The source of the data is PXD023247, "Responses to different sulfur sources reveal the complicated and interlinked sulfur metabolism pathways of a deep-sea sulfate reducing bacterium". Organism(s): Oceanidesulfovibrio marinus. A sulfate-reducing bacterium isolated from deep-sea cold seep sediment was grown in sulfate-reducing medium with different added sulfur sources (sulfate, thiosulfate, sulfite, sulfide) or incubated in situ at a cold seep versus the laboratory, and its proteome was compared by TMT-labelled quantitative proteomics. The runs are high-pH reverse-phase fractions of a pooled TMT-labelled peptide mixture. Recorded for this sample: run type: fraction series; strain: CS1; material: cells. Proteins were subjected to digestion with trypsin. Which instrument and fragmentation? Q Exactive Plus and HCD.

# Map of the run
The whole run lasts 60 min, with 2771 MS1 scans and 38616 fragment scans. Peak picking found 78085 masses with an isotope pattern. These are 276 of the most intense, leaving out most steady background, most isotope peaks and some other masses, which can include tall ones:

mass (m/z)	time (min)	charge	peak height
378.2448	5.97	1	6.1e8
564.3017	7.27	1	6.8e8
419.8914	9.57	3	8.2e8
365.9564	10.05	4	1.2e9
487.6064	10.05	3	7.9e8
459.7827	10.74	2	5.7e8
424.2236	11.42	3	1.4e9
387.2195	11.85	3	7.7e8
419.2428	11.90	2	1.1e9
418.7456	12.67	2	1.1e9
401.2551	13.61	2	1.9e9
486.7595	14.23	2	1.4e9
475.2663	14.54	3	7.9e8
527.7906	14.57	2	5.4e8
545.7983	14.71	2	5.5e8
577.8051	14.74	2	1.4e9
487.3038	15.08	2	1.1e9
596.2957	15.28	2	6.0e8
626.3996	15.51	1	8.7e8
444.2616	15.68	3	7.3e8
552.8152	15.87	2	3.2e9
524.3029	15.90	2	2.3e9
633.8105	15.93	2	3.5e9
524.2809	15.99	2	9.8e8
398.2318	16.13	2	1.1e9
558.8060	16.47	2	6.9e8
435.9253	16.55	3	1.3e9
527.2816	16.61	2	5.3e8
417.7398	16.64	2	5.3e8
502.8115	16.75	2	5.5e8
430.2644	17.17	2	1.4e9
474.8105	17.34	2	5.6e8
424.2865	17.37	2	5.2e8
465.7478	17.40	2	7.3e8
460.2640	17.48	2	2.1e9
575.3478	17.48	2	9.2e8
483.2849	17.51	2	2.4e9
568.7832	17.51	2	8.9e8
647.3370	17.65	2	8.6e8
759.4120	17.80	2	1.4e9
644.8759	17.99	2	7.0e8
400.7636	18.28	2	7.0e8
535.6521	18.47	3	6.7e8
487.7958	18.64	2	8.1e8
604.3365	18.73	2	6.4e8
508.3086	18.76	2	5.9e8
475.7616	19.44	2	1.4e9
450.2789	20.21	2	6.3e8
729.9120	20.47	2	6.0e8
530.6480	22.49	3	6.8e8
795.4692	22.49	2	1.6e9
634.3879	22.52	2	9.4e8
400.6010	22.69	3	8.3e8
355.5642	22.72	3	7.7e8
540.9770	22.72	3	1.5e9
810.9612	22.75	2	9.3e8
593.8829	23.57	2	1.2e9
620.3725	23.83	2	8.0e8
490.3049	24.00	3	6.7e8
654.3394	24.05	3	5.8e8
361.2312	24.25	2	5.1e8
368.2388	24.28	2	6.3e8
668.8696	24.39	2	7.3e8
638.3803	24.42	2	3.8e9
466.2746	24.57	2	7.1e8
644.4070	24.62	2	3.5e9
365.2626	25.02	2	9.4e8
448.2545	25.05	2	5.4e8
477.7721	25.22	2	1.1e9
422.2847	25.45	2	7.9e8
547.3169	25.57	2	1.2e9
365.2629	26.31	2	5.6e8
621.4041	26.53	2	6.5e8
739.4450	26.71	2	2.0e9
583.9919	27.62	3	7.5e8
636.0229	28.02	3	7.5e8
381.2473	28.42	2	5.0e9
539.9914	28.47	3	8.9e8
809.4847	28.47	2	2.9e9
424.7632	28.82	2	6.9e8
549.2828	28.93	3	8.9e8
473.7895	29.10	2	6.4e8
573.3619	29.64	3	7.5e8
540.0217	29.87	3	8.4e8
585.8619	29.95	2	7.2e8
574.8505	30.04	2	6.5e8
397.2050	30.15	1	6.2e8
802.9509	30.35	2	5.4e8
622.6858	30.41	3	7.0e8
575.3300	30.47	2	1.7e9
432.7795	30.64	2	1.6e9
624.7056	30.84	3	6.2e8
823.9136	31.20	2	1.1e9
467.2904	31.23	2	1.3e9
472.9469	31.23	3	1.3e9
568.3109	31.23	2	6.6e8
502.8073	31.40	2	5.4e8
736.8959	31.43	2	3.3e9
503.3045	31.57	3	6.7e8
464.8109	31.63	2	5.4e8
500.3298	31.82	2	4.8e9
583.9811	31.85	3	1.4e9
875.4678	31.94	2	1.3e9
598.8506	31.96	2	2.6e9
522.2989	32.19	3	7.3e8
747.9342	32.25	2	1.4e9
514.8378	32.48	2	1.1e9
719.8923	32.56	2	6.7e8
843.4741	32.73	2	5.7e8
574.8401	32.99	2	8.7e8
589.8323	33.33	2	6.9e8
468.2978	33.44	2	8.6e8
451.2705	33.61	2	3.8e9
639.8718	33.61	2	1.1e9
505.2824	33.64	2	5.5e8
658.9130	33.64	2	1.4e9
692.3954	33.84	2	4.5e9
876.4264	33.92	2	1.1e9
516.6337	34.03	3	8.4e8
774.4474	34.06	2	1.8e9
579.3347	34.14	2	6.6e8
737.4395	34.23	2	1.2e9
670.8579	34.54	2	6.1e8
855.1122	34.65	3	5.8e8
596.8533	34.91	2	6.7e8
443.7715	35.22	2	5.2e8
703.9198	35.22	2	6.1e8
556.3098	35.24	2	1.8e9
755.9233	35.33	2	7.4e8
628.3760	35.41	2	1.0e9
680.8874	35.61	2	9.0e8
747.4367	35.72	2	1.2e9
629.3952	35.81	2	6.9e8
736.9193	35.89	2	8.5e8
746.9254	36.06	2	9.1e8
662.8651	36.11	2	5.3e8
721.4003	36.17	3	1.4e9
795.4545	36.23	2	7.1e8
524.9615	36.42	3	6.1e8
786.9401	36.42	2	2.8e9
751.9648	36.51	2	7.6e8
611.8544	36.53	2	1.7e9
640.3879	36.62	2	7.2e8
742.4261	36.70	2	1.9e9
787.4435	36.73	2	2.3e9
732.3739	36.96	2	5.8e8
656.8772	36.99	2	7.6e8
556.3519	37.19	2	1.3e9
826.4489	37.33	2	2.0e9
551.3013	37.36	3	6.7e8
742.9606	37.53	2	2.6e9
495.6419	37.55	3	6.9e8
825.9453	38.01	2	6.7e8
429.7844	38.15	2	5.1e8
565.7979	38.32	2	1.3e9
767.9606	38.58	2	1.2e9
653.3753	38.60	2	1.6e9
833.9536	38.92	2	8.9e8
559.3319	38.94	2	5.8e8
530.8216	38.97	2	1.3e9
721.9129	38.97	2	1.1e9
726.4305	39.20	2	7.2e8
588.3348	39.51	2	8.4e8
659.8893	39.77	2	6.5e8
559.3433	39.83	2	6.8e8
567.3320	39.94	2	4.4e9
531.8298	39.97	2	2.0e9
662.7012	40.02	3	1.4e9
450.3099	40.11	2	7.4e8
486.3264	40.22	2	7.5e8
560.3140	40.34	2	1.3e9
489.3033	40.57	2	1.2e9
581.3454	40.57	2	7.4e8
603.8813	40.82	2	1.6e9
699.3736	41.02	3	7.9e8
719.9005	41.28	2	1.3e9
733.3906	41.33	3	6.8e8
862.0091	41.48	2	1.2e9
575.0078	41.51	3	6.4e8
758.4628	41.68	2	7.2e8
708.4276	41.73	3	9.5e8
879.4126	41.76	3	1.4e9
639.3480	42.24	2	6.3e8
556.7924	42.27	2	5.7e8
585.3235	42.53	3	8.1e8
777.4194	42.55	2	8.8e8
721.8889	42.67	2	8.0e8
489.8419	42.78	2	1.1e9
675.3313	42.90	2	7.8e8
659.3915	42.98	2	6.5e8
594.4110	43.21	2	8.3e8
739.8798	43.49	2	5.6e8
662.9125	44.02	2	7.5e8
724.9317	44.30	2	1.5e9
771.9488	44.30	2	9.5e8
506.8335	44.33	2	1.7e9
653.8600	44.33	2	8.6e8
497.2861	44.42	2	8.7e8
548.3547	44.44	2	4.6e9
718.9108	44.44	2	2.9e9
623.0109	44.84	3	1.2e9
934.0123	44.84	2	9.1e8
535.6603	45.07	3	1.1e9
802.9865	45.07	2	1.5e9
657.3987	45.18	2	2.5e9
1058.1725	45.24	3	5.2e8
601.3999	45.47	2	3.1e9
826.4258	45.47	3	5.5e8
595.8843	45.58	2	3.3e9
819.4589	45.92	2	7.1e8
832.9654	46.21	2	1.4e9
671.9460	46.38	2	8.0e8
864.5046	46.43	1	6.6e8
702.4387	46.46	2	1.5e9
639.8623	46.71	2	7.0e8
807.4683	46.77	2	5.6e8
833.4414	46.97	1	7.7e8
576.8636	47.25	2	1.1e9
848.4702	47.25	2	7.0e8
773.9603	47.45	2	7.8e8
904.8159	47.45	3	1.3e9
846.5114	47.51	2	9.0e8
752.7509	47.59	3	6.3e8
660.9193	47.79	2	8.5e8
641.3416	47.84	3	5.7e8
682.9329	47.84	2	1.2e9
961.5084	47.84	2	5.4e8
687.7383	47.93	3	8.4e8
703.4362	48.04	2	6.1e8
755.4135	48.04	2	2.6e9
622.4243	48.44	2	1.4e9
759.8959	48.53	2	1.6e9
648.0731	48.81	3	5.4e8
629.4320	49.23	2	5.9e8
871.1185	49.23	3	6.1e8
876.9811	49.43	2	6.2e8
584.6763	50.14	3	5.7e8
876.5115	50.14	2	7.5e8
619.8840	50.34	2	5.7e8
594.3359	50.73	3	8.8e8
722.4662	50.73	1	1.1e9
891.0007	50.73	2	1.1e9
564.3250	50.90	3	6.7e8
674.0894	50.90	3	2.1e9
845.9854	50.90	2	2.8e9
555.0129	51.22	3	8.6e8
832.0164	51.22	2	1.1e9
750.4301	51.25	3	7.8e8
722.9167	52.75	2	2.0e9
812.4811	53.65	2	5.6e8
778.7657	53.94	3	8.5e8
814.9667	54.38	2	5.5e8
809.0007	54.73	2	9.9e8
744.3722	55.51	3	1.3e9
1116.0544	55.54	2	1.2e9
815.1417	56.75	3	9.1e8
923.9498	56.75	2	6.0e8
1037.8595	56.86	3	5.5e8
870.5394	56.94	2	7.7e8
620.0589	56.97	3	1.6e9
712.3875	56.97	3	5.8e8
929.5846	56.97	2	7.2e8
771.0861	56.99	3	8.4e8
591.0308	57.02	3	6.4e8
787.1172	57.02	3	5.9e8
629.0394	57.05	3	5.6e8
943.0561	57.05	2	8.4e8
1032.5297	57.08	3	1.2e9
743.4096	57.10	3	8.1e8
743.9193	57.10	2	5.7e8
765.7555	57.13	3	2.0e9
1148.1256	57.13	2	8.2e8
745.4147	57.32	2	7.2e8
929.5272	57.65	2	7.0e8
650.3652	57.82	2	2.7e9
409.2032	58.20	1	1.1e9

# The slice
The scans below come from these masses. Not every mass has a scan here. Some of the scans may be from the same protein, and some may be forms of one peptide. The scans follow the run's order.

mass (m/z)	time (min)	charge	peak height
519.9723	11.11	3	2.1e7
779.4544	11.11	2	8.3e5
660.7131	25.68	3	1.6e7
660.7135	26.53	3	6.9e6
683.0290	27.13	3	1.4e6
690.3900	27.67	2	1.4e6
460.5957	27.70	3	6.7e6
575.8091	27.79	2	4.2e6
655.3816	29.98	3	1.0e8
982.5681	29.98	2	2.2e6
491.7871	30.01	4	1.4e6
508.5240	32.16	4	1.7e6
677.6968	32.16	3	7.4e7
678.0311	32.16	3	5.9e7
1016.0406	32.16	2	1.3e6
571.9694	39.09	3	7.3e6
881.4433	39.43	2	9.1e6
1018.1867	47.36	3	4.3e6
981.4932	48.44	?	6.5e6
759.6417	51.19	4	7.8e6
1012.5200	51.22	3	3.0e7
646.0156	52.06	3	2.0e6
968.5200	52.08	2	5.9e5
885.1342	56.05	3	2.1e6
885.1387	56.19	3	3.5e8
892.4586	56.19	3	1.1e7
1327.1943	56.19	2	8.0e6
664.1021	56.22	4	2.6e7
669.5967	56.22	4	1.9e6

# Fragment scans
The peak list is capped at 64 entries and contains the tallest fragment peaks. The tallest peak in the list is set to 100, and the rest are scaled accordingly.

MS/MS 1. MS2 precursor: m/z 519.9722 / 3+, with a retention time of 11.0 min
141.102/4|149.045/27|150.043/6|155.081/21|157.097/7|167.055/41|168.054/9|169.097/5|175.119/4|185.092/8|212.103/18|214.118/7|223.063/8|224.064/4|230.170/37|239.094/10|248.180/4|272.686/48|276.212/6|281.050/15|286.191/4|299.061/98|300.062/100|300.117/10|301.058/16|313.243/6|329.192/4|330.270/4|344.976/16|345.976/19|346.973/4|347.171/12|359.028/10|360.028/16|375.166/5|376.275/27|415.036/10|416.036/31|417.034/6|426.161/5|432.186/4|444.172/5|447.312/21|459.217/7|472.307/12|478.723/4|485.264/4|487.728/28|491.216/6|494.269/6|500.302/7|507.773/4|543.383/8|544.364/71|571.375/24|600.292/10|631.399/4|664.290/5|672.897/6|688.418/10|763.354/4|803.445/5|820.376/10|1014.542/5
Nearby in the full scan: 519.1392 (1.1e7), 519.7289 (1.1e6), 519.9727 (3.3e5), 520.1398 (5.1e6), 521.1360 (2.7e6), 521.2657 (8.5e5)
Assignments:
ion	m/z
y1 +K[TMT6plex]	376.275
y2 +A	447.312
y3 +P	544.364
y3 2+	272.686
y4 +S	631.399
y5 +G	688.418
y6 +D	803.445
y8 2+ +PS	494.269
y9 2+ +K[TMT6plex]	672.897
b2 +VN	214.118
b3 +K[TMT6plex]	571.375
b3 2+	286.191
b8	1014.542
b8 2+	507.773
y8-H2O 2+	485.264
a3	543.383
internal PSD	300.117
internal PSDGS	444.172
cleaved tag	230.170
Interpretation: VNK[TMT6plex]PSDGSPAK[TMT6plex]
Match confidence: 99%
Close rivals: none
From: Hydrogenase iron-sulfur subunit (E8L03_09640, A0ABX6NEY9)

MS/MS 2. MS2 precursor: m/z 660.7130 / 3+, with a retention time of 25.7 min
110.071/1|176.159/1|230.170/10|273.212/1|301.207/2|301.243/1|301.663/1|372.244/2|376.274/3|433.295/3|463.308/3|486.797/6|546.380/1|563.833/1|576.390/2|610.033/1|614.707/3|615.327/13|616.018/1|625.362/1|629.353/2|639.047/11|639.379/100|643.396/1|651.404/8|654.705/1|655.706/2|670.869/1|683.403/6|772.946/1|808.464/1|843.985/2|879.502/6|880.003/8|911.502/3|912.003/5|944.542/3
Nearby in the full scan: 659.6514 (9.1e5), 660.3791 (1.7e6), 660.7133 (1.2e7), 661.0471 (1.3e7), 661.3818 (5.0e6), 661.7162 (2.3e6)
Assignments:
ion	m/z
y1 +K[TMT6plex]	376.274
y2 +S	463.308
y3 +L	576.390
y8 2+	683.403
b1 +[TMT6plex]-A	301.207
b2 +A	372.244
b4 +QD	615.327
b5 2+ +K[TMT6plex]	486.797
b7 2+ +PG	563.833
b8 2+ +M	629.353
y7-CH4SO	944.542
y8-CH4SO 2+	651.404
a1	273.212
p-CH4SO 3+	639.379
p-H2O 3+	654.705
cleaved tag	230.170
Interpretation: [TMT6plex]-AAQDK[TMT6plex]PGMM[Oxidation]LSK[TMT6plex]
Match confidence: 90%
Close rivals: [TMT6plex]-AAQDK[TMT6plex]PGM[Oxidation]MLSK[TMT6plex] [5%]
The fragments leave the site open.
From: Hydrogenase iron-sulfur subunit (E8L03_09640, A0ABX6NEY9)

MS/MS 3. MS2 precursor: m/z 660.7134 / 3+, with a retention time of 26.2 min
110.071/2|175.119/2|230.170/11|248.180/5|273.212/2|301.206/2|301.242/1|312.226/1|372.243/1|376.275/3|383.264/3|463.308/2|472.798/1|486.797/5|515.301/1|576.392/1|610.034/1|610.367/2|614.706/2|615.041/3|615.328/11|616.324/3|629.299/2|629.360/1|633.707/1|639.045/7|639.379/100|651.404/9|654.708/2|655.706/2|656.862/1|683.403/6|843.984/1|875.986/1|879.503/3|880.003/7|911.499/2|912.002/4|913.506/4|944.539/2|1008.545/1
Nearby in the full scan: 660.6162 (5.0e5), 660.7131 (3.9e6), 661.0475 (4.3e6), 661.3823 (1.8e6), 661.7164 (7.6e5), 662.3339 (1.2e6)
Same precursor as scan 2. Shared peaks include that scan's b2, b4, b5 2+, b8 2+, y1, y2, y3 and y8 2+.
Assignments:
ion	m/z
y1 +K[TMT6plex]	376.275
y2 +S	463.308
y3 +L	576.392
y6 +GMM[Oxidation]	911.499
y7 +P	1008.545
y8 2+ +K[TMT6plex]	683.403
b1 +[TMT6plex]-A	301.206
b2 +A	372.243
b4 +QD	615.328
b5 2+ +K[TMT6plex]	486.797
b8 2+ +PGM	629.360
y7-CH4SO	944.539
y8-CH4SO 2+	651.404
a1	273.212
p-CH4SO 3+	639.379
p-H2O 3+	654.708
cleaved tag	230.170
Interpretation: [TMT6plex]-AAQDK[TMT6plex]PGMM[Oxidation]LSK[TMT6plex]
Match confidence: 85%
Close rivals: [TMT6plex]-AAQDK[TMT6plex]PGM[Oxidation]MLSK[TMT6plex] [15%]
The fragments leave the site open.
From: Hydrogenase iron-sulfur subunit (E8L03_09640, A0ABX6NEY9)

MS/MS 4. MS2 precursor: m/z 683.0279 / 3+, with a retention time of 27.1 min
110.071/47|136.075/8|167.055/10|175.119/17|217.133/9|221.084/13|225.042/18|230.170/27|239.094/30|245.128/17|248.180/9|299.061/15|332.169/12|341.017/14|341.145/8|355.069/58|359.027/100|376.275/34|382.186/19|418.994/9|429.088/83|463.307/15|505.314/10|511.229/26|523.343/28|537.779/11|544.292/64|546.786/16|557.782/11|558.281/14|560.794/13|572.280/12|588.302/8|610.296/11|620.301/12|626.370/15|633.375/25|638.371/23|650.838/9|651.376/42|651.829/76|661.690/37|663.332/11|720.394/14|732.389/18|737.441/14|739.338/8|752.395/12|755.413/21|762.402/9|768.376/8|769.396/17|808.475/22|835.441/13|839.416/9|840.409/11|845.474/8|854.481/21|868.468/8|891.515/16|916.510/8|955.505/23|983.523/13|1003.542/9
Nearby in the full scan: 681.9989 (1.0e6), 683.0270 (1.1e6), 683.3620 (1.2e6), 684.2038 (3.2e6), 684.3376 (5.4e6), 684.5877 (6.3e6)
Assignments:
ion	m/z
y1 +K[TMT6plex]	376.275
y2 +F	523.343
y3 +D	638.371
y4 +V	737.441
y5 +A	808.475
y11 2+	752.395
b3 +[TMT6plex]-AQD	544.292
b5 +PQ	769.396
b6 +V	868.468
b7 +S	955.505
b8 2+ +H	546.786
b9 2+ +M[Oxidation]	620.301
y6-CH4SO	891.515
y11-CH4SO 2+	720.394
b8-H2O 2+	537.779
p-CH4SO 3+	661.690
internal QDP	341.145
imm(H)	110.071
cleaved tag	230.170
Interpretation: [TMT6plex]-AQDPQVSHM[Oxidation]AVDFK[TMT6plex]
Match confidence: 99%
Close rivals: none
From: YicC family protein (DQK91_20620, A0A6P1ZB56)

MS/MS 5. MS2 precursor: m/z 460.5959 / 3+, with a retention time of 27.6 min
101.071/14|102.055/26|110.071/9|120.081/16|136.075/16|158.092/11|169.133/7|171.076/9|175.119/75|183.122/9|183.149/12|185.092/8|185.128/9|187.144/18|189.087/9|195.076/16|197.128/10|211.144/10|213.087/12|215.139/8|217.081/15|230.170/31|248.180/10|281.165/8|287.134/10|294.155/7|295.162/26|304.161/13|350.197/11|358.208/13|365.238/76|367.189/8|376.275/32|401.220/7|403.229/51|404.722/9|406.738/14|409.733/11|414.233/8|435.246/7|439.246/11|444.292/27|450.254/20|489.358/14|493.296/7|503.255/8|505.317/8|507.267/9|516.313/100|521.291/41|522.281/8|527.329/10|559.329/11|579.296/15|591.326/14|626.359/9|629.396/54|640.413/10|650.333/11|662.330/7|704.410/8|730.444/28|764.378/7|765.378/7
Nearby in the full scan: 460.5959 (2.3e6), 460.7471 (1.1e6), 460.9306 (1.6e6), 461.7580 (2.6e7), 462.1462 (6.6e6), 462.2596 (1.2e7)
Assignments:
ion	m/z
y1 +R	175.119
y2 +E	304.161
y3 +V	403.229
y4 +L	516.313
y5 +I	629.396
y6 +T	730.444
b3 +[TMT6plex]-AGY	521.291
b4 +E	650.333
y1-NH3	158.092
y2-NH3	287.134
a3	493.296
imm(E)	102.055
imm(Y)	136.075
cleaved tag	230.170
Interpretation: [TMT6plex]-AGYETILVER
Match confidence: 99%
Close rivals: none
From: Hydrogenase iron-sulfur subunit (E8L03_09640, A0ABX6NEY9)

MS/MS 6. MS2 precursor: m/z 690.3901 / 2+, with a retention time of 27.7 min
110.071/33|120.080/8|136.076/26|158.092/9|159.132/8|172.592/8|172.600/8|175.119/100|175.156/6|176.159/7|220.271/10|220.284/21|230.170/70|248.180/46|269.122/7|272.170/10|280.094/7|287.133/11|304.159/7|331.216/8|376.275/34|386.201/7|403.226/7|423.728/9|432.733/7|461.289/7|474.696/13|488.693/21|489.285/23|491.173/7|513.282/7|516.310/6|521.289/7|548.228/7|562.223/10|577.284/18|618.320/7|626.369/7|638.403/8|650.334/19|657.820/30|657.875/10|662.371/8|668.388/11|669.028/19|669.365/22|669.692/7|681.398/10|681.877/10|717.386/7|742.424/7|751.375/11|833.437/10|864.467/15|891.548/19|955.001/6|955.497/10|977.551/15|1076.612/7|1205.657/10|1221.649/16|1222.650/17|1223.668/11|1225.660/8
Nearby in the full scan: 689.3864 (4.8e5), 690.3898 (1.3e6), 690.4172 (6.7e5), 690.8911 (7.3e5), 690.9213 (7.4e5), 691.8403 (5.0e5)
The same neutral mass as scan 5, at another charge and at about the same time. Recurring here: that scan's b3, b4, y1, y2, y3 and y4.
Assignments:
ion	m/z
y1 +R	175.119
y2 +E	304.159
y3 +V	403.226
y4 +L	516.310
b3 +[TMT6plex]-AGY	521.289
b4 +E	650.334
b5 +T	751.375
b6 +I	864.467
b7 +L	977.551
b8 +V	1076.612
b9 +E	1205.657
y1-NH3	158.092
y2-NH3	287.133
y3-NH3	386.201
p-NH3 2+	681.877
imm(Y)	136.076
cleaved tag	230.170
Interpretation: [TMT6plex]-AGYETILVER
Match confidence: 99%
Close rivals: none
From: Hydrogenase iron-sulfur subunit (E8L03_09640, A0ABX6NEY9)

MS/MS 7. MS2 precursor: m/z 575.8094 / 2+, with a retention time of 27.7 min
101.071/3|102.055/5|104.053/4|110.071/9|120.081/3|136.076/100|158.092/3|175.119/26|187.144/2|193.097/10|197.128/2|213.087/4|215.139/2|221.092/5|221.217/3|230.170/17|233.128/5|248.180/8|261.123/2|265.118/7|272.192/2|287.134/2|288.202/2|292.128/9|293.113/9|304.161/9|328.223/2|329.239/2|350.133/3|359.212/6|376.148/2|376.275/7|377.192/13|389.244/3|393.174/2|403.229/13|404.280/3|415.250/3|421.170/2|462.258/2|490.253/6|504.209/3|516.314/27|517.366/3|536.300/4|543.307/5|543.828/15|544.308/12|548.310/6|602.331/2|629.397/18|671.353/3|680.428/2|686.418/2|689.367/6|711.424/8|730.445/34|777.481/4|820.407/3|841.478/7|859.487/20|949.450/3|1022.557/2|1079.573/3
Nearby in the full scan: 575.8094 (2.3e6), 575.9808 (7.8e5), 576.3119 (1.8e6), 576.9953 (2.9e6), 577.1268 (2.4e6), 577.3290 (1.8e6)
Against scan 6, this peptide measures about 229.16 Da lighter. Shared peaks include that scan's y1, y2, y3 and y4. Moved by the same mass: scan 6's b3 to 292.128, b4 to 421.170.
Assignments:
ion	m/z
y1 +R	175.119
y2 +E	304.161
y3 +V	403.229
y4 +L	516.314
y5 +I	629.397
y6 +T	730.445
y7 +E	859.487
y8 +Y	1022.557
y9 +G	1079.573
b3 +AGY	292.128
b4 +E	421.170
y1-NH3	158.092
y2-NH3	287.134
y7-H2O	841.478
b5-H2O	504.209
a2	101.071
a4	393.174
internal TI-CO	187.144
internal GY-CO	193.097
internal TI-H2O	197.128
internal TI	215.139
internal GY	221.092
internal YE-CO	265.118
internal YE	293.113
internal TIL	328.223
internal GYE	350.133
imm(E)	102.055
imm(Y)	136.076
Interpretation: AGYETILVER
Match confidence: 99%
Close rivals: none
From: Hydrogenase iron-sulfur subunit (E8L03_09640, A0ABX6NEY9)

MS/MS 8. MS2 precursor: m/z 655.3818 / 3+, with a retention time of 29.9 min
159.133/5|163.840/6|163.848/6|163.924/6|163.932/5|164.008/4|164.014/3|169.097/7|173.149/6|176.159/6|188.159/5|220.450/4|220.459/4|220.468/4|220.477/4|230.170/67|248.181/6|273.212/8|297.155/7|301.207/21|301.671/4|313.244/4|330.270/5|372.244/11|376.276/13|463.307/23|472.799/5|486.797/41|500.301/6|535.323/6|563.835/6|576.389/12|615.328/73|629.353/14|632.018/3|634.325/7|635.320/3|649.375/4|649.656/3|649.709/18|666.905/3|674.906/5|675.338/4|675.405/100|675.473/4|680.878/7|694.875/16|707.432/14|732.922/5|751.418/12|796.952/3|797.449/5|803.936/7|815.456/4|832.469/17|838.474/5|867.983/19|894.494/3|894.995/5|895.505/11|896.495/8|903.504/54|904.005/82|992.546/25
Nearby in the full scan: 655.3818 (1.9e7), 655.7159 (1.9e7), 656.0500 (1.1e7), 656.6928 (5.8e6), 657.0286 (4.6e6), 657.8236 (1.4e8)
Against scan 2, this peptide measures about 15.99 Da lighter. Recurring here: scan 2's b2, b4, b5 2+, b7 2+, b8 2+, y1, y2 and y3. Shifted by that mass, divided by the ion's charge: scan 2's y8 2+ to 675.405.
Assignments:
ion	m/z
y1 +K[TMT6plex]	376.276
y2 +S	463.307
y3 +L	576.389
y4 +M	707.432
y5 +M	838.474
y6 +G	895.505
y7 +P	992.546
y8 2+ +K[TMT6plex]	675.405
y9 2+ +D	732.922
y10 2+ +Q	796.952
y11 2+ +A	832.469
b1 +[TMT6plex]-A	301.207
b2 +A	372.244
b3 +Q	500.301
b4 +D	615.328
b5 2+ +K[TMT6plex]	486.797
b6 2+ +P	535.323
b7 2+ +G	563.835
b8 2+ +M	629.353
b9 2+ +M	694.875
b10 2+ +L	751.418
a1	273.212
p-H2O 3+	649.375
p-NH3 3+	649.709
cleaved tag	230.170
y10 2+ iso1	797.449
Interpretation: [TMT6plex]-AAQDK[TMT6plex]PGMMLSK[TMT6plex]
Match confidence: 99%
Close rivals: none
From: Hydrogenase iron-sulfur subunit (E8L03_09640, A0ABX6NEY9)

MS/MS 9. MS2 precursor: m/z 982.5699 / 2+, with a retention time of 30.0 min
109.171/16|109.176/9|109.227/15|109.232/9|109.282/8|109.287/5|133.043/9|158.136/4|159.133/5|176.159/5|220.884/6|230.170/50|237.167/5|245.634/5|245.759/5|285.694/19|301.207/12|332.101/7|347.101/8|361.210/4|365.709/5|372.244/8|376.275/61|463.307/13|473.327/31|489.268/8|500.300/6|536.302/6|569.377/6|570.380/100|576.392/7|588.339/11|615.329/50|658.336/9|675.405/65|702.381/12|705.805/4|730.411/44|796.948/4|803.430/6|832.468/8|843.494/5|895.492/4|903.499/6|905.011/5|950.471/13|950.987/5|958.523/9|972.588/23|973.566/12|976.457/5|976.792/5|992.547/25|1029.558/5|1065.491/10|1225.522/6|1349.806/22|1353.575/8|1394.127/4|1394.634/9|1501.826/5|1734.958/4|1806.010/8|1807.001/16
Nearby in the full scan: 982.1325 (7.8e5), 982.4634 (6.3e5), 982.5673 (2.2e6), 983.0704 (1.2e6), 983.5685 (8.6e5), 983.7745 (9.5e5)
Same neutral mass as scan 8, in a different charge state and at about the same time. Shared peaks include scan 8's y1, y2, y3, y6, y7, y8 2+, y10 2+ and y11 2+.
Assignments:
ion	m/z
y1 +K[TMT6plex]	376.275
y2 +S	463.307
y3 +L	576.392
y6 +GMM	895.492
y7 +P	992.547
y8 +K[TMT6plex]	1349.806
y8 2+	675.405
y10 2+ +QD	796.948
y11 2+ +A	832.468
b1 +[TMT6plex]-A	301.207
b2 +A	372.244
b3 +Q	500.300
b4 +D	615.329
b5 +K[TMT6plex]	972.588
b10	1501.826
p-H2O 2+	973.566
cleaved tag	230.170
Interpretation: [TMT6plex]-AAQDK[TMT6plex]PGMMLSK[TMT6plex]
Match confidence: 99%
Close rivals: none
From: Hydrogenase iron-sulfur subunit (E8L03_09640, A0ABX6NEY9)

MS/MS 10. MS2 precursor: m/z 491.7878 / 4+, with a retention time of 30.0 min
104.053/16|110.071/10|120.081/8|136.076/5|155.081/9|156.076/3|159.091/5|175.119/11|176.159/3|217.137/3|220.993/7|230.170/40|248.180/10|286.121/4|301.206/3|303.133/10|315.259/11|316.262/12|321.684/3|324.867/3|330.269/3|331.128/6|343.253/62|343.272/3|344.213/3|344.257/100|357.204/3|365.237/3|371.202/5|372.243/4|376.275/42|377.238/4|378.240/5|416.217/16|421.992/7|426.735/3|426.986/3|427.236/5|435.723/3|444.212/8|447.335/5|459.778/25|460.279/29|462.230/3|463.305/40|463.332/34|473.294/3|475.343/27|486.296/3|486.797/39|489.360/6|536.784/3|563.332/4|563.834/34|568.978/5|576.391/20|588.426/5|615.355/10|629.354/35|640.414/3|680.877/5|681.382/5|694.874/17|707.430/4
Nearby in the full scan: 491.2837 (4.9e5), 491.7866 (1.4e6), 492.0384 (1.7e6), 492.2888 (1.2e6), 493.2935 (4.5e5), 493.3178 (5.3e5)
Same neutral mass as scan 8, in a different charge state and at about the same time. Recurring here: scan 8's b5 2+, b7 2+, b8 2+, b9 2+, y1, y2, y3 and y4.
Assignments:
ion	m/z
y1 +K[TMT6plex]	376.275
y2 +S	463.305
y3 +L	576.391
y4 +M	707.430
b1 +[TMT6plex]-A	301.206
b2 +A	372.243
b5 2+ +QDK[TMT6plex]	486.797
b7 2+ +PG	563.834
b8 2+ +M	629.354
b9 2+ +M	694.874
internal PGM	286.121
imm(M)	104.053
cleaved tag	230.170
Interpretation: [TMT6plex]-AAQDK[TMT6plex]PGMMLSK[TMT6plex]
Match confidence: 99%
Close rivals: none
From: Hydrogenase iron-sulfur subunit (E8L03_09640, A0ABX6NEY9)

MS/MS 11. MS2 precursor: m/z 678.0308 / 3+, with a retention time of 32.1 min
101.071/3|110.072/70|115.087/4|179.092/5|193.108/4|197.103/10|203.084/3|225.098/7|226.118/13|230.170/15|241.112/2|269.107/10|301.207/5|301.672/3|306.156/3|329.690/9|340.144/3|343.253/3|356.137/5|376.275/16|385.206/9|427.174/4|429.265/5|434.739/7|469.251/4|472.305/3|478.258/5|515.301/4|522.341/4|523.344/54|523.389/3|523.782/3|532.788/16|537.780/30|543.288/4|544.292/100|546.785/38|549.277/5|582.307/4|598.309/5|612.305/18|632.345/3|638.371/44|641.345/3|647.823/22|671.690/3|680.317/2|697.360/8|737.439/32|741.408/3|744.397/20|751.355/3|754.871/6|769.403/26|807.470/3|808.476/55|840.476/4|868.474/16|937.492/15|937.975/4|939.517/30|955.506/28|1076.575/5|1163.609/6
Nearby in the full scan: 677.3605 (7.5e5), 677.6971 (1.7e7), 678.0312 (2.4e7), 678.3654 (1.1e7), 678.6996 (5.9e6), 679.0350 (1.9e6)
Assignments:
ion	m/z
y1 +K[TMT6plex]	376.275
y2 +F	523.344
y3 +D	638.371
y4 +V	737.439
y5 +A	808.476
y6 +M	939.517
y7 +H	1076.575
y8 +S	1163.609
y8 2+	582.307
y11 2+ +PQV	744.397
b1 +[TMT6plex]-A	301.207
b2 +Q	429.265
b3 +D	544.292
b4 +P	641.345
b5 +Q	769.403
b6 +V	868.474
b7 +S	955.506
b8 2+ +H	546.785
b9 2+ +M	612.305
b10 2+ +A	647.823
b11 2+ +V	697.360
b12 2+ +D	754.871
b7-H2O	937.492
b8-H2O 2+	537.780
a5	741.408
a6	840.476
p-H2O 3+	671.690
internal SH-CO	197.103
internal MA	203.084
internal SH	225.098
internal PQ	226.118
internal HM-CO	241.112
internal HM	269.107
internal HMA	340.144
internal SHM	356.137
internal SHMA	427.174
internal PQVSH	549.277
internal PQVSHM	680.317
imm(Q)	101.071
imm(H)	110.072
cleaved tag	230.170
Interpretation: [TMT6plex]-AQDPQVSHMAVDFK[TMT6plex] selected as M+1
Match confidence: 99%
Close rivals: none
From: YicC family protein (DQK91_20620, A0A6P1ZB56)

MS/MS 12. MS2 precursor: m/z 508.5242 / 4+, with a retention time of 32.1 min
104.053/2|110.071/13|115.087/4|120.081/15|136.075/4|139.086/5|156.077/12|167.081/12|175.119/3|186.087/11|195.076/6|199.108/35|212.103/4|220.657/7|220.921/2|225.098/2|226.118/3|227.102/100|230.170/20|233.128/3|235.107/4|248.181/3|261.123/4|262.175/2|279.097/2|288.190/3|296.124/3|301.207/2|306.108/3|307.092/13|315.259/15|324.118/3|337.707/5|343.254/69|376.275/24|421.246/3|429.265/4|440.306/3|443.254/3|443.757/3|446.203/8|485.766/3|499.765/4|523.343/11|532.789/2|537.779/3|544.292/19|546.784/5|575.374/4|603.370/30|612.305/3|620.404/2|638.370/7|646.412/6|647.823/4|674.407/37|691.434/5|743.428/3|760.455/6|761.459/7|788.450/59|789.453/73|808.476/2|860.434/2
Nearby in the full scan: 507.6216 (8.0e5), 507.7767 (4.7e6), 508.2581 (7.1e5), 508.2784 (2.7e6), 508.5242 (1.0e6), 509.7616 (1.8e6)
Compared with scan 4, this peptide measures about 15.99 Da lighter. The peaks in common include that scan's b3, b8 2+, y1, y2, y3 and y5. Shifted by that mass, divided by the ion's charge: scan 4's b9 2+ to 612.305.
Assignments:
ion	m/z
y1 +K[TMT6plex]	376.275
y2 +F	523.343
y2 2+	262.175
y3 +D	638.370
y5 +AV	808.476
b1 +[TMT6plex]-A	301.207
b2 +Q	429.265
b3 +D	544.292
b8 2+	546.784
b9 2+ +M	612.305
b10 2+ +A	647.823
b8-H2O 2+	537.779
imm(M)	104.053
imm(H)	110.071
imm(F)	120.081
cleaved tag	230.170
Interpretation: [TMT6plex]-AQDPQVSHMAVDFK[TMT6plex]
Match confidence: 99%
Close rivals: none
From: YicC family protein (DQK91_20620, A0A6P1ZB56)

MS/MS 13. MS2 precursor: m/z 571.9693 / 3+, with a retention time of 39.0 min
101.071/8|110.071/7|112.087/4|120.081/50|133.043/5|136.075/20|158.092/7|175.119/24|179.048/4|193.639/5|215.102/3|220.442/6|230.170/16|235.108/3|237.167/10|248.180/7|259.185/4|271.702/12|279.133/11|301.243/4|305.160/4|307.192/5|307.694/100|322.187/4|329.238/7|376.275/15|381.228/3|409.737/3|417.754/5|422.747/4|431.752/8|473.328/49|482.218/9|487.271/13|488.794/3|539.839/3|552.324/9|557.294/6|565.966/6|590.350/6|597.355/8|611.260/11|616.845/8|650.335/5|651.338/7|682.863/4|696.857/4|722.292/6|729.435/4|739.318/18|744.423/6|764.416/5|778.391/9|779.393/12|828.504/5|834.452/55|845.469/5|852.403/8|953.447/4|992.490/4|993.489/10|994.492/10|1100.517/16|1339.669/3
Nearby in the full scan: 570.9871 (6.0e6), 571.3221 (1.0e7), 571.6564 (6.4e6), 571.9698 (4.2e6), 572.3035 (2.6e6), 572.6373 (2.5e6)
Assignments:
ion	m/z
y1 +R	175.119
y2 +F	322.187
y3 +C[Carbamidomethyl]	482.218
y4 +E	611.260
y5 +Q	739.318
y6 +L	852.403
y7 +T	953.447
y8 +F	1100.517
b1 2+ +[TMT6plex]-R	193.639
b3 2+ +LD	307.694
b4 2+ +F	381.228
b5 2+ +T	431.752
b7 2+ +LQ	552.324
b8 2+ +E	616.845
b9 2+ +C[Carbamidomethyl]	696.857
y1-NH3	158.092
y2-NH3	305.160
y5-NH3	722.292
b3-NH3	597.355
b4-NH3	744.423
b5-NH3	845.469
b5-H2O 2+	422.747
p-H2O 3+	565.966
imm(Q)	101.071
imm(R-NH3)	112.087
imm(F)	120.081
imm(C(cam))	133.043
cleaved tag	230.170
Interpretation: [TMT6plex]-RLDFTLQEC[Carbamidomethyl]FR
Match confidence: 99%
Close rivals: none
From: YicC family protein (DQK91_20620, A0A6P1ZB56)
Probable second peptide in the scan: [TMT6plex]-GAEYQVDFVPK[TMT6plex], charge 3, m/z 570.99; its peaks: y1 376.275, y2 473.328, b3 487.271, b4 650.335, b5 778.391, b7 992.490

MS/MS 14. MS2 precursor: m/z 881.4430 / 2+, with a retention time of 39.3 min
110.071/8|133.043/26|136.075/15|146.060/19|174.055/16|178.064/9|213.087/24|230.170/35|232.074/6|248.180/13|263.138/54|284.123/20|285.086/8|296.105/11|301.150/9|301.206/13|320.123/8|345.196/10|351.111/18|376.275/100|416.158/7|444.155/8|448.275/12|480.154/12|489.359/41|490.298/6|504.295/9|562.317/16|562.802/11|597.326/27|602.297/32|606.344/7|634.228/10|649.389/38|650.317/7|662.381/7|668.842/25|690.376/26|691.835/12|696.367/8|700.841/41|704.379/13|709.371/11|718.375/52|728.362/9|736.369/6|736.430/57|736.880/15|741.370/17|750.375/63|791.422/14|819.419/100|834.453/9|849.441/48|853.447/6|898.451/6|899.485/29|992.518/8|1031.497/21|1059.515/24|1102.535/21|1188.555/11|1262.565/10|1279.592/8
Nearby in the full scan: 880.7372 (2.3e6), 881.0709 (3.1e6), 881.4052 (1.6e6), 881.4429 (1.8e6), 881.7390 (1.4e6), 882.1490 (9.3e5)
Assignments: no assignments
Interpretation: unassigned

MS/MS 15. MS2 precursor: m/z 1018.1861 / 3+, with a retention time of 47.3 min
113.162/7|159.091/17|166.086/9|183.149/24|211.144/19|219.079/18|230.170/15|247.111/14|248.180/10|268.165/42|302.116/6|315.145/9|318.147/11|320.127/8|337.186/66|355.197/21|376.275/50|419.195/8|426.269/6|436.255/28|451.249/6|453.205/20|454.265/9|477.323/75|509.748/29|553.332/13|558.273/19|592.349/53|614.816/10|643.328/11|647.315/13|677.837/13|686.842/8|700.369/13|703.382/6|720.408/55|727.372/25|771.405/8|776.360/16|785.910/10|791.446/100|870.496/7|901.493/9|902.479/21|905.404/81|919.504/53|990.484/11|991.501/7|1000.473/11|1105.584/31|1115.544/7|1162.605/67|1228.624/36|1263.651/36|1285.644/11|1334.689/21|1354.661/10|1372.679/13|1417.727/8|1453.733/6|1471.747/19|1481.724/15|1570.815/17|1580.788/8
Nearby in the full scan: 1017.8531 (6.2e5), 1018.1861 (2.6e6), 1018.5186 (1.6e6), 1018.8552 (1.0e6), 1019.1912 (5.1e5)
Assignments:
ion	m/z
y1 +K[TMT6plex]	376.275
y2 +T	477.323
y3 +D	592.349
y4 +Q	720.408
y5 +A	791.446
y6 +Q	919.504
y7 +W	1105.584
y8 +G	1162.605
y9 +T	1263.651
y10 +A	1334.689
y11 +M[Oxidation]	1481.724
y12 +V	1580.788
b5	647.315
b6 +E	776.360
b7 +E	905.404
b9 +LP	1115.544
b10 +I	1228.624
b11 +G	1285.644
b12 +S	1372.679
b13 +V	1471.747
b14 +V	1570.815
y4-NH3	703.382
y6-H2O	901.493
y6-NH3	902.479
y6-H2O 2+	451.249
y11-CH4SO	1417.727
b8-H2O	1000.473
b12-H2O	1354.661
b13-H2O	1453.733
internal LP-CO	183.149
internal LP	211.144
internal M[Oxidation]A	219.079
internal VM[Oxidation]	247.111
internal PIG	268.165
internal M[Oxidation]AT-H2O	302.116
internal WQ	315.145
internal VM[Oxidation]A	318.147
internal M[Oxidation]AT	320.127
internal PIGS	355.197
internal VM[Oxidation]AT	419.195
internal PIGSV	454.265
internal PIGSVV	553.332
imm(W)	159.091
cleaved tag	230.170
Interpretation: [TMT6plex]-SSGGEEELPIGSVVM[Oxidation]ATGWQAQDTK[TMT6plex] selected as M+1
Match confidence: 99%
Close rivals: none
From: Hydrogenase iron-sulfur subunit (E8L03_09640, A0ABX6NEY9)

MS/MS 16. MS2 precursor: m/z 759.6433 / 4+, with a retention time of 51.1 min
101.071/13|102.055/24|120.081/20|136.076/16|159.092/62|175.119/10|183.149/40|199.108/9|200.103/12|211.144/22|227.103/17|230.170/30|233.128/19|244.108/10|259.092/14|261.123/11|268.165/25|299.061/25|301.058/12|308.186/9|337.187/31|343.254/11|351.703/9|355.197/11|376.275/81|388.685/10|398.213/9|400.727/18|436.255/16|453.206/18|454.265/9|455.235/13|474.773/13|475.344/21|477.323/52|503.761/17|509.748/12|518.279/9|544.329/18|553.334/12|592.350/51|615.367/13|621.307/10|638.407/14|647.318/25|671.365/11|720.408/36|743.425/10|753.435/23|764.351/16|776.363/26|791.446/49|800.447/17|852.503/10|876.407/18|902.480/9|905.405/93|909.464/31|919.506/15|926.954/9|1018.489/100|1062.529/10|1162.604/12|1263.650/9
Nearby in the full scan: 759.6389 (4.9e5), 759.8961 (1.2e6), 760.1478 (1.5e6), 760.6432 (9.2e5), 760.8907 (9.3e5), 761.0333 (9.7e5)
Assignments:
ion	m/z
y1 +K[TMT6plex]	376.275
y2 +T	477.323
y3 +D	592.350
y4 +Q	720.408
y5 +A	791.446
y6 +Q	919.506
y8 +GW	1162.604
y9 +T	1263.650
b4	518.279
b5 +E	647.318
b6 +E	776.363
b7 +E	905.405
b8 +L	1018.489
y4-H2O 2+	351.703
y6-NH3	902.480
internal LP-CO	183.149
internal QA	200.103
internal LP	211.144
internal GW	244.108
internal EE	259.092
internal PIG	268.165
internal PIGS	355.197
internal PIGSV	454.265
internal PIGSVV	553.334
imm(Q)	101.071
imm(E)	102.055
imm(W)	159.092
cleaved tag	230.170
Interpretation: [TMT6plex]-SSGGEEELPIGSVVMATGWQAQDTK[TMT6plex]
Match confidence: 99%
Close rivals: none
From: Hydrogenase iron-sulfur subunit (E8L03_09640, A0ABX6NEY9)

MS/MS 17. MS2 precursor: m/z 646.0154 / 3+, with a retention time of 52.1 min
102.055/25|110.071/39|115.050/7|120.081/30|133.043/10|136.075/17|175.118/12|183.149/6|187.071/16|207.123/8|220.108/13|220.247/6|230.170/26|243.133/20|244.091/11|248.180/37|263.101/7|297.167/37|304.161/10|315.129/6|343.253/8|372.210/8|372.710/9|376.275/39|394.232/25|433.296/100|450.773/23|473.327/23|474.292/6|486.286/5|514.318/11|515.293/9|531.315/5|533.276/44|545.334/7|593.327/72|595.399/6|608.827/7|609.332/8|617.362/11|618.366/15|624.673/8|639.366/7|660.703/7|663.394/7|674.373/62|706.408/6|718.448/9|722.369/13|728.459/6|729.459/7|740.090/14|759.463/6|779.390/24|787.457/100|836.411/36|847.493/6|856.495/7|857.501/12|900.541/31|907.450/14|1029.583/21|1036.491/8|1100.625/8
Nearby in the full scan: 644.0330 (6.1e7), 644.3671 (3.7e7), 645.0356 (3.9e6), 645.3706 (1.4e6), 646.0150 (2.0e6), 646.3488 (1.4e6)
Assignments:
ion	m/z
y1 +K[TMT6plex]	376.275
y2 +G	433.296
y3 +C[Carbamidomethyl]	593.327
y3 2+	297.167
y4 +E	722.369
y5 +G	779.390
y6 +G	836.411
y7 +A	907.450
y8 +E	1036.491
b1 +[TMT6plex]-L	343.253
b2 +M	474.292
b3 +A	545.334
b4 +E	674.373
b5 +L	787.457
b6 +L	900.541
b7 +E	1029.583
b8 +A	1100.625
a5	759.463
internal GG	115.050
internal GE	187.071
internal EL	243.133
internal GGE	244.091
internal EAGG	315.129
imm(E)	102.055
imm(C(cam))	133.043
cleaved tag	230.170
Interpretation: [TMT6plex]-LMAELLEAGGEC[Carbamidomethyl]GK[TMT6plex]
Match confidence: 99%
Close rivals: none
From: YicC family protein (DQK91_20620, A0A6P1ZB56)

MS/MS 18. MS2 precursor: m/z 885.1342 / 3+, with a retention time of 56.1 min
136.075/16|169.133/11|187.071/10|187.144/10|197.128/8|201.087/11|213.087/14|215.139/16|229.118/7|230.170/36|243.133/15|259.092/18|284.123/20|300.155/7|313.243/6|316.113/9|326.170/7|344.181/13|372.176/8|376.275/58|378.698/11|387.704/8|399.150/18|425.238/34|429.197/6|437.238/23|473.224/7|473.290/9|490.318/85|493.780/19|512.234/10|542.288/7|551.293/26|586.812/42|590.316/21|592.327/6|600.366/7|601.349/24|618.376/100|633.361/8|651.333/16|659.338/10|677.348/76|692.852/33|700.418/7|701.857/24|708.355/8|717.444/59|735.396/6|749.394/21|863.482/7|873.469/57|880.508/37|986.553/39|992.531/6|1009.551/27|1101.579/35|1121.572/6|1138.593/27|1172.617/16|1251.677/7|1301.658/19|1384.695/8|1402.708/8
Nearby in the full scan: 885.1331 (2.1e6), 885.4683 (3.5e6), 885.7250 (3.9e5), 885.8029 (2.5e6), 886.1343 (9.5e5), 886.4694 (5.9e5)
Assignments:
ion	m/z
y1 +K[TMT6plex]	376.275
y2 +N	490.318
y3 +Q	618.376
y4 +V	717.444
y5 +Y	880.508
y6 +E	1009.551
y7 +E	1138.593
y8 +L	1251.677
b3 +[TMT6plex]-SC[Carbamidomethyl]L	590.316
b4 +S	677.348
b6 +PV	873.469
b7 +L	986.553
b8 +D	1101.579
b9 +A	1172.617
b10 +E	1301.658
b11 +T	1402.708
y2-NH3	473.290
y3-H2O	600.366
y3-NH3	601.349
y4-NH3	700.418
y5-NH3	863.482
y6-NH3	992.531
y7-NH3	1121.572
b4-H2O	659.338
b11-H2O	1384.695
internal PV-CO	169.133
internal DA	187.071
internal TL-CO	187.144
internal PV	197.128
internal AE	201.087
internal TL	215.139
internal LD	229.118
internal LE	243.133
internal EE	259.092
internal LDA	300.155
internal DAE	316.113
internal ETL-H2O	326.170
internal ETL	344.181
internal LEE	372.176
internal PVLD	425.238
internal LDAE	429.197
internal ETLE	473.224
imm(Y)	136.075
cleaved tag	230.170
Interpretation: [TMT6plex]-SC[Carbamidomethyl]LSPVLDAETLEEYVQNK[TMT6plex]
Match confidence: 99%
Close rivals: none
From: Hydrogenase iron-sulfur subunit (E8L03_09640, A0ABX6NEY9)

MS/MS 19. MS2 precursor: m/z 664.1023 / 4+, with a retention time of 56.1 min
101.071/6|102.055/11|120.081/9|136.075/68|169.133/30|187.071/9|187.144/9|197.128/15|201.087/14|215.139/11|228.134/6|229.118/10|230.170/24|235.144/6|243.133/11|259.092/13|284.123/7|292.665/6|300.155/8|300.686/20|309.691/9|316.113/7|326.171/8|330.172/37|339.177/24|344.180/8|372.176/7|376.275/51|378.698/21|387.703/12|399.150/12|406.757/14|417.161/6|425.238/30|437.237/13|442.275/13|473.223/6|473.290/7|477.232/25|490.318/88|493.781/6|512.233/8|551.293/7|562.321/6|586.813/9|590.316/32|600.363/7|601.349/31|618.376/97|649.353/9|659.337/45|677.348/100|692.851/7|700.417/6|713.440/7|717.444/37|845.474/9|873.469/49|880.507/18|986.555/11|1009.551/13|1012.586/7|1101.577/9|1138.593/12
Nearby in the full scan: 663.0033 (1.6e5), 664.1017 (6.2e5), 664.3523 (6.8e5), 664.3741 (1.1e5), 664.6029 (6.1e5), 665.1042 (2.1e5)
Same neutral mass as scan 18, at another charge and at about the same time. Recurring here: that scan's b8, y1, y2, y3, y4, y5, y6 and y7.
Assignments:
ion	m/z
y1 +K[TMT6plex]	376.275
y2 +N	490.318
y3 +Q	618.376
y3 2+	309.691
y4 +V	717.444
y5 +Y	880.507
y6 +E	1009.551
y7 +E	1138.593
b2 +[TMT6plex]-SC[Carbamidomethyl]	477.232
b3 +L	590.316
b4 +S	677.348
b6 +PV	873.469
b7 +L	986.555
b8 +D	1101.577
y2-NH3	473.290
y3-H2O	600.363
y3-NH3	601.349
y4-NH3	700.417
b4-H2O	659.337
a3	562.321
a4	649.353
a6	845.474
internal PV-CO	169.133
internal DA	187.071
internal TL-CO	187.144
internal PV	197.128
internal AE	201.087
internal TL	215.139
internal VQ	228.134
internal LD	229.118
internal LE	243.133
internal EE	259.092
internal LDA	300.155
internal DAE	316.113
internal ETL-H2O	326.171
internal ETL	344.180
internal LEE	372.176
internal DAET	417.161
internal PVLD	425.238
internal ETLE	473.223
imm(Q)	101.071
imm(E)	102.055
imm(Y)	136.075
cleaved tag	230.170
Interpretation: [TMT6plex]-SC[Carbamidomethyl]LSPVLDAETLEEYVQNK[TMT6plex]
Match confidence: 99%
Close rivals: none
From: Hydrogenase iron-sulfur subunit (E8L03_09640, A0ABX6NEY9)

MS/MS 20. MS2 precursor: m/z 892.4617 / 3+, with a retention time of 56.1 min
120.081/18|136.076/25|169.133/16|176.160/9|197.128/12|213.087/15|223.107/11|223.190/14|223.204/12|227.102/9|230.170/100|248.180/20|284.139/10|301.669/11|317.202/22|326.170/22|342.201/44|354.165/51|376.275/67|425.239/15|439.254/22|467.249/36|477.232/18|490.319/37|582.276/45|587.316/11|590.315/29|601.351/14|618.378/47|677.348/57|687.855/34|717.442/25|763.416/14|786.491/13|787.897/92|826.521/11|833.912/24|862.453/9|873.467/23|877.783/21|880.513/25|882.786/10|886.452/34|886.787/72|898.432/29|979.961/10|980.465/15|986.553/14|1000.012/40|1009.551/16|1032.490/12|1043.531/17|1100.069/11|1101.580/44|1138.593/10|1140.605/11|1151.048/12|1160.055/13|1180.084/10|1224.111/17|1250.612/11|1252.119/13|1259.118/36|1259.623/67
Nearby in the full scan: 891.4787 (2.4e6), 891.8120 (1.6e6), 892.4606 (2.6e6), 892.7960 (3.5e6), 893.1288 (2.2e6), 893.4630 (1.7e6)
Compared with scan 18, this peptide measures about 21.98 Da heavier. The peaks in common include that scan's b8, y1, y2, y3, y4, y5, y6 and y7.
Assignments:
ion	m/z
y1 +K[TMT6plex]	376.275
y2 +N	490.319
y3 +Q	618.378
y4 +V	717.442
y5 +Y	880.513
y6 +E	1009.551
y7 +E	1138.593
y11 2+	787.897
y15 2+	1000.012
y16 2+ +S	1043.531
y17 2+ +L	1100.069
y18 2+ +C[Carbamidomethyl]	1180.084
b1 +[TMT6plex]-S	317.202
b2 +C[Carbamidomethyl]	477.232
b3 +L	590.315
b4 +S	677.348
b6 +PV	873.467
b7 +L	986.553
b8 +D	1101.580
y3-NH3	601.351
p-H2O 3+	886.452
p-NH3 3+	886.787
internal PV-CO	169.133
internal PV	197.128
internal PVLD	425.239
imm(Y)	136.076
cleaved tag	230.170
Interpretation: [TMT6plex]-SC[Carbamidomethyl]LSPVLDAETLEEYVQNK[TMT6plex], carrying a sodium ion in place of a proton (+21.982 Da) at an undetermined site
Match confidence: 90%
Close rivals: none
From: Hydrogenase iron-sulfur subunit (E8L03_09640, A0ABX6NEY9)

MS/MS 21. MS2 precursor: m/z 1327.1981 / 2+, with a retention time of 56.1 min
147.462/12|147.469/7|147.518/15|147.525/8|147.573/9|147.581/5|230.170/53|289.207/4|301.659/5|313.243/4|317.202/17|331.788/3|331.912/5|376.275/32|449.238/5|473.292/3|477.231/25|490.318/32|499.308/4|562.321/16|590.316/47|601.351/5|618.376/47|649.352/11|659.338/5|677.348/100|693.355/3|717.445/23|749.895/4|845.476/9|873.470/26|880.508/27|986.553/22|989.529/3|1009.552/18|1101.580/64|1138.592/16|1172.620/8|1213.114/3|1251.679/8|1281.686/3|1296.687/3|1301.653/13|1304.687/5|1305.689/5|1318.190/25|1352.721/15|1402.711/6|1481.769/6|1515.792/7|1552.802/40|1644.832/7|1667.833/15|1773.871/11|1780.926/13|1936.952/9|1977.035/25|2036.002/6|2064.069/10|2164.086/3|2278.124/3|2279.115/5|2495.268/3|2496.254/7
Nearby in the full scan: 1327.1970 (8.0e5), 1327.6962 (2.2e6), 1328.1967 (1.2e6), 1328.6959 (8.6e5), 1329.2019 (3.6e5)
The same neutral mass as scan 18, at another charge and at about the same time. The peaks in common include that scan's y1, y2, y3, y4, y5, y6, y7 and y8.
Assignments:
ion	m/z
y1 +K[TMT6plex]	376.275
y2 +N	490.318
y3 +Q	618.376
y4 +V	717.445
y5 +Y	880.508
y6 +E	1009.552
y7 +E	1138.592
y8 +L	1251.679
y9 +T	1352.721
y10 +E	1481.769
y11 +A	1552.802
y12 +D	1667.833
y13 +L	1780.926
y15 +PV	1977.035
y16 +S	2064.069
b1 +[TMT6plex]-S	317.202
b2 +C[Carbamidomethyl]	477.231
b3 +L	590.316
b4 +S	677.348
b6 +PV	873.470
b7 +L	986.553
b8 +D	1101.580
b9 +A	1172.620
b10 +E	1301.653
b11 +T	1402.711
b12 +L	1515.792
b13 +E	1644.832
b14 +E	1773.871
b15 +Y	1936.952
b16 +V	2036.002
b18 +QN	2278.124
y2-NH3	473.292
y3-NH3	601.351
b4-H2O	659.338
a1	289.207
a2	449.238
a3	562.321
a4	649.352
a6	845.476
p-H2O 2+	1318.190
cleaved tag	230.170
b18 iso1	2279.115
Interpretation: [TMT6plex]-SC[Carbamidomethyl]LSPVLDAETLEEYVQNK[TMT6plex]
Match confidence: 99%
Close rivals: none
From: Hydrogenase iron-sulfur subunit (E8L03_09640, A0ABX6NEY9)

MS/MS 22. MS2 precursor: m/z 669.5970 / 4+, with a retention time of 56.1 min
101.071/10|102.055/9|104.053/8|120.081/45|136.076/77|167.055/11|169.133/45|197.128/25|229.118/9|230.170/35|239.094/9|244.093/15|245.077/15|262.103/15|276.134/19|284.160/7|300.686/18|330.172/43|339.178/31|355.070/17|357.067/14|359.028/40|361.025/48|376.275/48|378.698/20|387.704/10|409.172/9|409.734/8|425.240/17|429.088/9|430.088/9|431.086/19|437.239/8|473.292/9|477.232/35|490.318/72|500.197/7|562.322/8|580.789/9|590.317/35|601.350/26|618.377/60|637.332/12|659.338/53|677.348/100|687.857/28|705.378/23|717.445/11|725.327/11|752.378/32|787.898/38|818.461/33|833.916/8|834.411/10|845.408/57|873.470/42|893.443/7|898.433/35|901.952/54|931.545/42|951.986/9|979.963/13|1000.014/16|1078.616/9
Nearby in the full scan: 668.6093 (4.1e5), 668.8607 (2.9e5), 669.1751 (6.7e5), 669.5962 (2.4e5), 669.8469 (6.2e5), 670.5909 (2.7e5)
The same neutral mass as scan 20, in a different charge state and at about the same time. A modification may sit on another residue here, which would move the fragments between the two sites. Recurring here: scan 20's b4, b6, y1, y2, y3, y4, y11 2+ and y15 2+.
Assignments:
ion	m/z
y1 +K[TMT6plex]	376.275
y2 +N	490.318
y3 +Q	618.377
y4 +V	717.445
y7 2+ +E[Cation:Na]EY	580.789
y8 2+ +L	637.332
y9 2+ +T	687.857
y10 2+ +E	752.378
y11 2+ +A	787.898
y12 2+ +D	845.408
y13 2+ +L	901.952
y15 2+ +PV	1000.014
b2 +[TMT6plex]-SC[Carbamidomethyl]	477.232
b3 +L	590.317
b4 +S	677.348
b6 +PV	873.470
y2-NH3	473.292
y3-NH3	601.350
y13-NH3 2+	893.443
b4-H2O	659.338
a3	562.322
internal PV-CO	169.133
internal PV	197.128
internal LD	229.118
internal SPV	284.160
internal PVLD	425.240
imm(Q)	101.071
imm(E)	102.055
imm(Y)	136.076
cleaved tag	230.170
Interpretation: [TMT6plex]-SC[Carbamidomethyl]LSPVLDAETLEEYVQNK[TMT6plex] with a sodium ion in place of a proton (+21.982 Da) (unlocalised)
Match confidence: 90%
Close rivals: none
From: Hydrogenase iron-sulfur subunit (E8L03_09640, A0ABX6NEY9)

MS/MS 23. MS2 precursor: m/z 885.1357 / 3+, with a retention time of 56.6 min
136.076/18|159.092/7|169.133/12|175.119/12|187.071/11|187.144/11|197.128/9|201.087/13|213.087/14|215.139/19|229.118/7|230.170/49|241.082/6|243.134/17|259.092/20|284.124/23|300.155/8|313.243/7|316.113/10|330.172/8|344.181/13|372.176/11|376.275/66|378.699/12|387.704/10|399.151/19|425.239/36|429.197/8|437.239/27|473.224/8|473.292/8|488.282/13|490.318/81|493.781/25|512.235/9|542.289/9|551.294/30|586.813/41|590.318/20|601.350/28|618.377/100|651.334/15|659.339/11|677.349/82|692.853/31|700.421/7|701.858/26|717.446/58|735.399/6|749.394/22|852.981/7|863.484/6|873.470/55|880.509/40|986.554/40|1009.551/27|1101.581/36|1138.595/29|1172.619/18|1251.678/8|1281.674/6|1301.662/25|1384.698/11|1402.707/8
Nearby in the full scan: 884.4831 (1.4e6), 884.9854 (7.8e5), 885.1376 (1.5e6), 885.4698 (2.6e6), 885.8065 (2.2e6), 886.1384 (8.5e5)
The same neutral mass as scan 21, in a different charge state and at about the same time. Recurring here: scan 21's y1, y2, y3, y4, y5, y6, y7 and y8.
Assignments:
ion	m/z
y1 +K[TMT6plex]	376.275
y2 +N	490.318
y3 +Q	618.377
y4 +V	717.446
y5 +Y	880.509
y6 +E	1009.551
y7 +E	1138.595
y8 +L	1251.678
b3 +[TMT6plex]-SC[Carbamidomethyl]L	590.318
b4 +S	677.349
b6 +PV	873.470
b7 +L	986.554
b8 +D	1101.581
b9 +A	1172.619
b10 +E	1301.662
b11 +T	1402.707
y2-NH3	473.292
y3-NH3	601.350
y4-NH3	700.421
y5-NH3	863.484
b4-H2O	659.339
b11-H2O	1384.698
internal PV-CO	169.133
internal DA	187.071
internal TL-CO	187.144
internal PV	197.128
internal AE	201.087
internal TL	215.139
internal LD	229.118
internal EE-H2O	241.082
internal LE	243.134
internal EE	259.092
internal LDA	300.155
internal DAE	316.113
internal ETL	344.181
internal LEE	372.176
internal PVLD	425.239
internal LDAE	429.197
internal ETLE	473.224
imm(Y)	136.076
cleaved tag	230.170
Interpretation: [TMT6plex]-SC[Carbamidomethyl]LSPVLDAETLEEYVQNK[TMT6plex]
Match confidence: 99%
Close rivals: none
From: Hydrogenase iron-sulfur subunit (E8L03_09640, A0ABX6NEY9)

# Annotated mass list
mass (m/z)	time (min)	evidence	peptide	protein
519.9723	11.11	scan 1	VNK[TMT6plex]PSDGSPAK[TMT6plex]	Hydrogenase iron-sulfur subunit (A0ABX6NEY9)
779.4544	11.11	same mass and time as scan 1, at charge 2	VNK[TMT6plex]PSDGSPAK[TMT6plex]	Hydrogenase iron-sulfur subunit (A0ABX6NEY9)
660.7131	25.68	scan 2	[TMT6plex]-AAQDK[TMT6plex]PGMM[Oxidation]LSK[TMT6plex] (site uncertain)	Hydrogenase iron-sulfur subunit (A0ABX6NEY9)
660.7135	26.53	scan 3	[TMT6plex]-AAQDK[TMT6plex]PGMM[Oxidation]LSK[TMT6plex] (site uncertain)	Hydrogenase iron-sulfur subunit (A0ABX6NEY9)
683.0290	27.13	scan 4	[TMT6plex]-AQDPQVSHM[Oxidation]AVDFK[TMT6plex]	YicC family protein (A0A6P1ZB56)
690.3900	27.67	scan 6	[TMT6plex]-AGYETILVER	Hydrogenase iron-sulfur subunit (A0ABX6NEY9)
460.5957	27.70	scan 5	[TMT6plex]-AGYETILVER	Hydrogenase iron-sulfur subunit (A0ABX6NEY9)
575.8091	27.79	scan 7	AGYETILVER	Hydrogenase iron-sulfur subunit (A0ABX6NEY9)
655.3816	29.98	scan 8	[TMT6plex]-AAQDK[TMT6plex]PGMMLSK[TMT6plex]	Hydrogenase iron-sulfur subunit (A0ABX6NEY9)
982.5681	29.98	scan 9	[TMT6plex]-AAQDK[TMT6plex]PGMMLSK[TMT6plex]	Hydrogenase iron-sulfur subunit (A0ABX6NEY9)
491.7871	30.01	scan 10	[TMT6plex]-AAQDK[TMT6plex]PGMMLSK[TMT6plex]	Hydrogenase iron-sulfur subunit (A0ABX6NEY9)
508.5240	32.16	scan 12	[TMT6plex]-AQDPQVSHMAVDFK[TMT6plex]	YicC family protein (A0A6P1ZB56)
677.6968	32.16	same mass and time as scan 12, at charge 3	[TMT6plex]-AQDPQVSHMAVDFK[TMT6plex]	YicC family protein (A0A6P1ZB56)
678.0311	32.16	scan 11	[TMT6plex]-AQDPQVSHMAVDFK[TMT6plex] selected as M+1	YicC family protein (A0A6P1ZB56)
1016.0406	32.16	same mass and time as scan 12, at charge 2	[TMT6plex]-AQDPQVSHMAVDFK[TMT6plex]	YicC family protein (A0A6P1ZB56)
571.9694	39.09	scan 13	[TMT6plex]-RLDFTLQEC[Carbamidomethyl]FR	YicC family protein (A0A6P1ZB56)
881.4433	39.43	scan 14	unlabelled	-
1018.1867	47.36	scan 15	[TMT6plex]-SSGGEEELPIGSVVM[Oxidation]ATGWQAQDTK[TMT6plex] selected as M+1	Hydrogenase iron-sulfur subunit (A0ABX6NEY9)
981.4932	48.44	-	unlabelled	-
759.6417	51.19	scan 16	[TMT6plex]-SSGGEEELPIGSVVMATGWQAQDTK[TMT6plex]	Hydrogenase iron-sulfur subunit (A0ABX6NEY9)
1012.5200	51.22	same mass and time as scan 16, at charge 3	[TMT6plex]-SSGGEEELPIGSVVMATGWQAQDTK[TMT6plex]	Hydrogenase iron-sulfur subunit (A0ABX6NEY9)
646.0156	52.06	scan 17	[TMT6plex]-LMAELLEAGGEC[Carbamidomethyl]GK[TMT6plex]	YicC family protein (A0A6P1ZB56)
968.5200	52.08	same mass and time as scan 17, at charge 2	[TMT6plex]-LMAELLEAGGEC[Carbamidomethyl]GK[TMT6plex]	YicC family protein (A0A6P1ZB56)
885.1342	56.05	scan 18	[TMT6plex]-SC[Carbamidomethyl]LSPVLDAETLEEYVQNK[TMT6plex]	Hydrogenase iron-sulfur subunit (A0ABX6NEY9)
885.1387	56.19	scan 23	[TMT6plex]-SC[Carbamidomethyl]LSPVLDAETLEEYVQNK[TMT6plex]	Hydrogenase iron-sulfur subunit (A0ABX6NEY9)
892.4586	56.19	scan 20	[TMT6plex]-SC[Carbamidomethyl]LSPVLDAETLEEYVQNK[TMT6plex] with a sodium ion in place of a proton (+21.982 Da); the site is not settled	Hydrogenase iron-sulfur subunit (A0ABX6NEY9)
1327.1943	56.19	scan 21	[TMT6plex]-SC[Carbamidomethyl]LSPVLDAETLEEYVQNK[TMT6plex]	Hydrogenase iron-sulfur subunit (A0ABX6NEY9)
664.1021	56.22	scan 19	[TMT6plex]-SC[Carbamidomethyl]LSPVLDAETLEEYVQNK[TMT6plex]	Hydrogenase iron-sulfur subunit (A0ABX6NEY9)
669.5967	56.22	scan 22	[TMT6plex]-SC[Carbamidomethyl]LSPVLDAETLEEYVQNK[TMT6plex] and a sodium ion in place of a proton (+21.982 Da), position not fixed by the fragments	Hydrogenase iron-sulfur subunit (A0ABX6NEY9)

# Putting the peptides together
- Scans 1, 2, 3, 5, 6, 7, 8, 9, 10, 15, 16, 18, 19, 20, 21, 22 and 23: 5 peptides of Hydrogenase iron-sulfur subunit (E8L03_09640, A0ABX6NEY9). These scans cover residues 12-30, 168-177, 243-267, 295-305 and 407-418 of its 766 residues.
- Scans 4, 11, 12, 13 and 17: 3 peptides of YicC family protein (DQK91_20620, A0A6P1ZB56). These scans cover residues 237-261 and 270-283 of its 297 residues.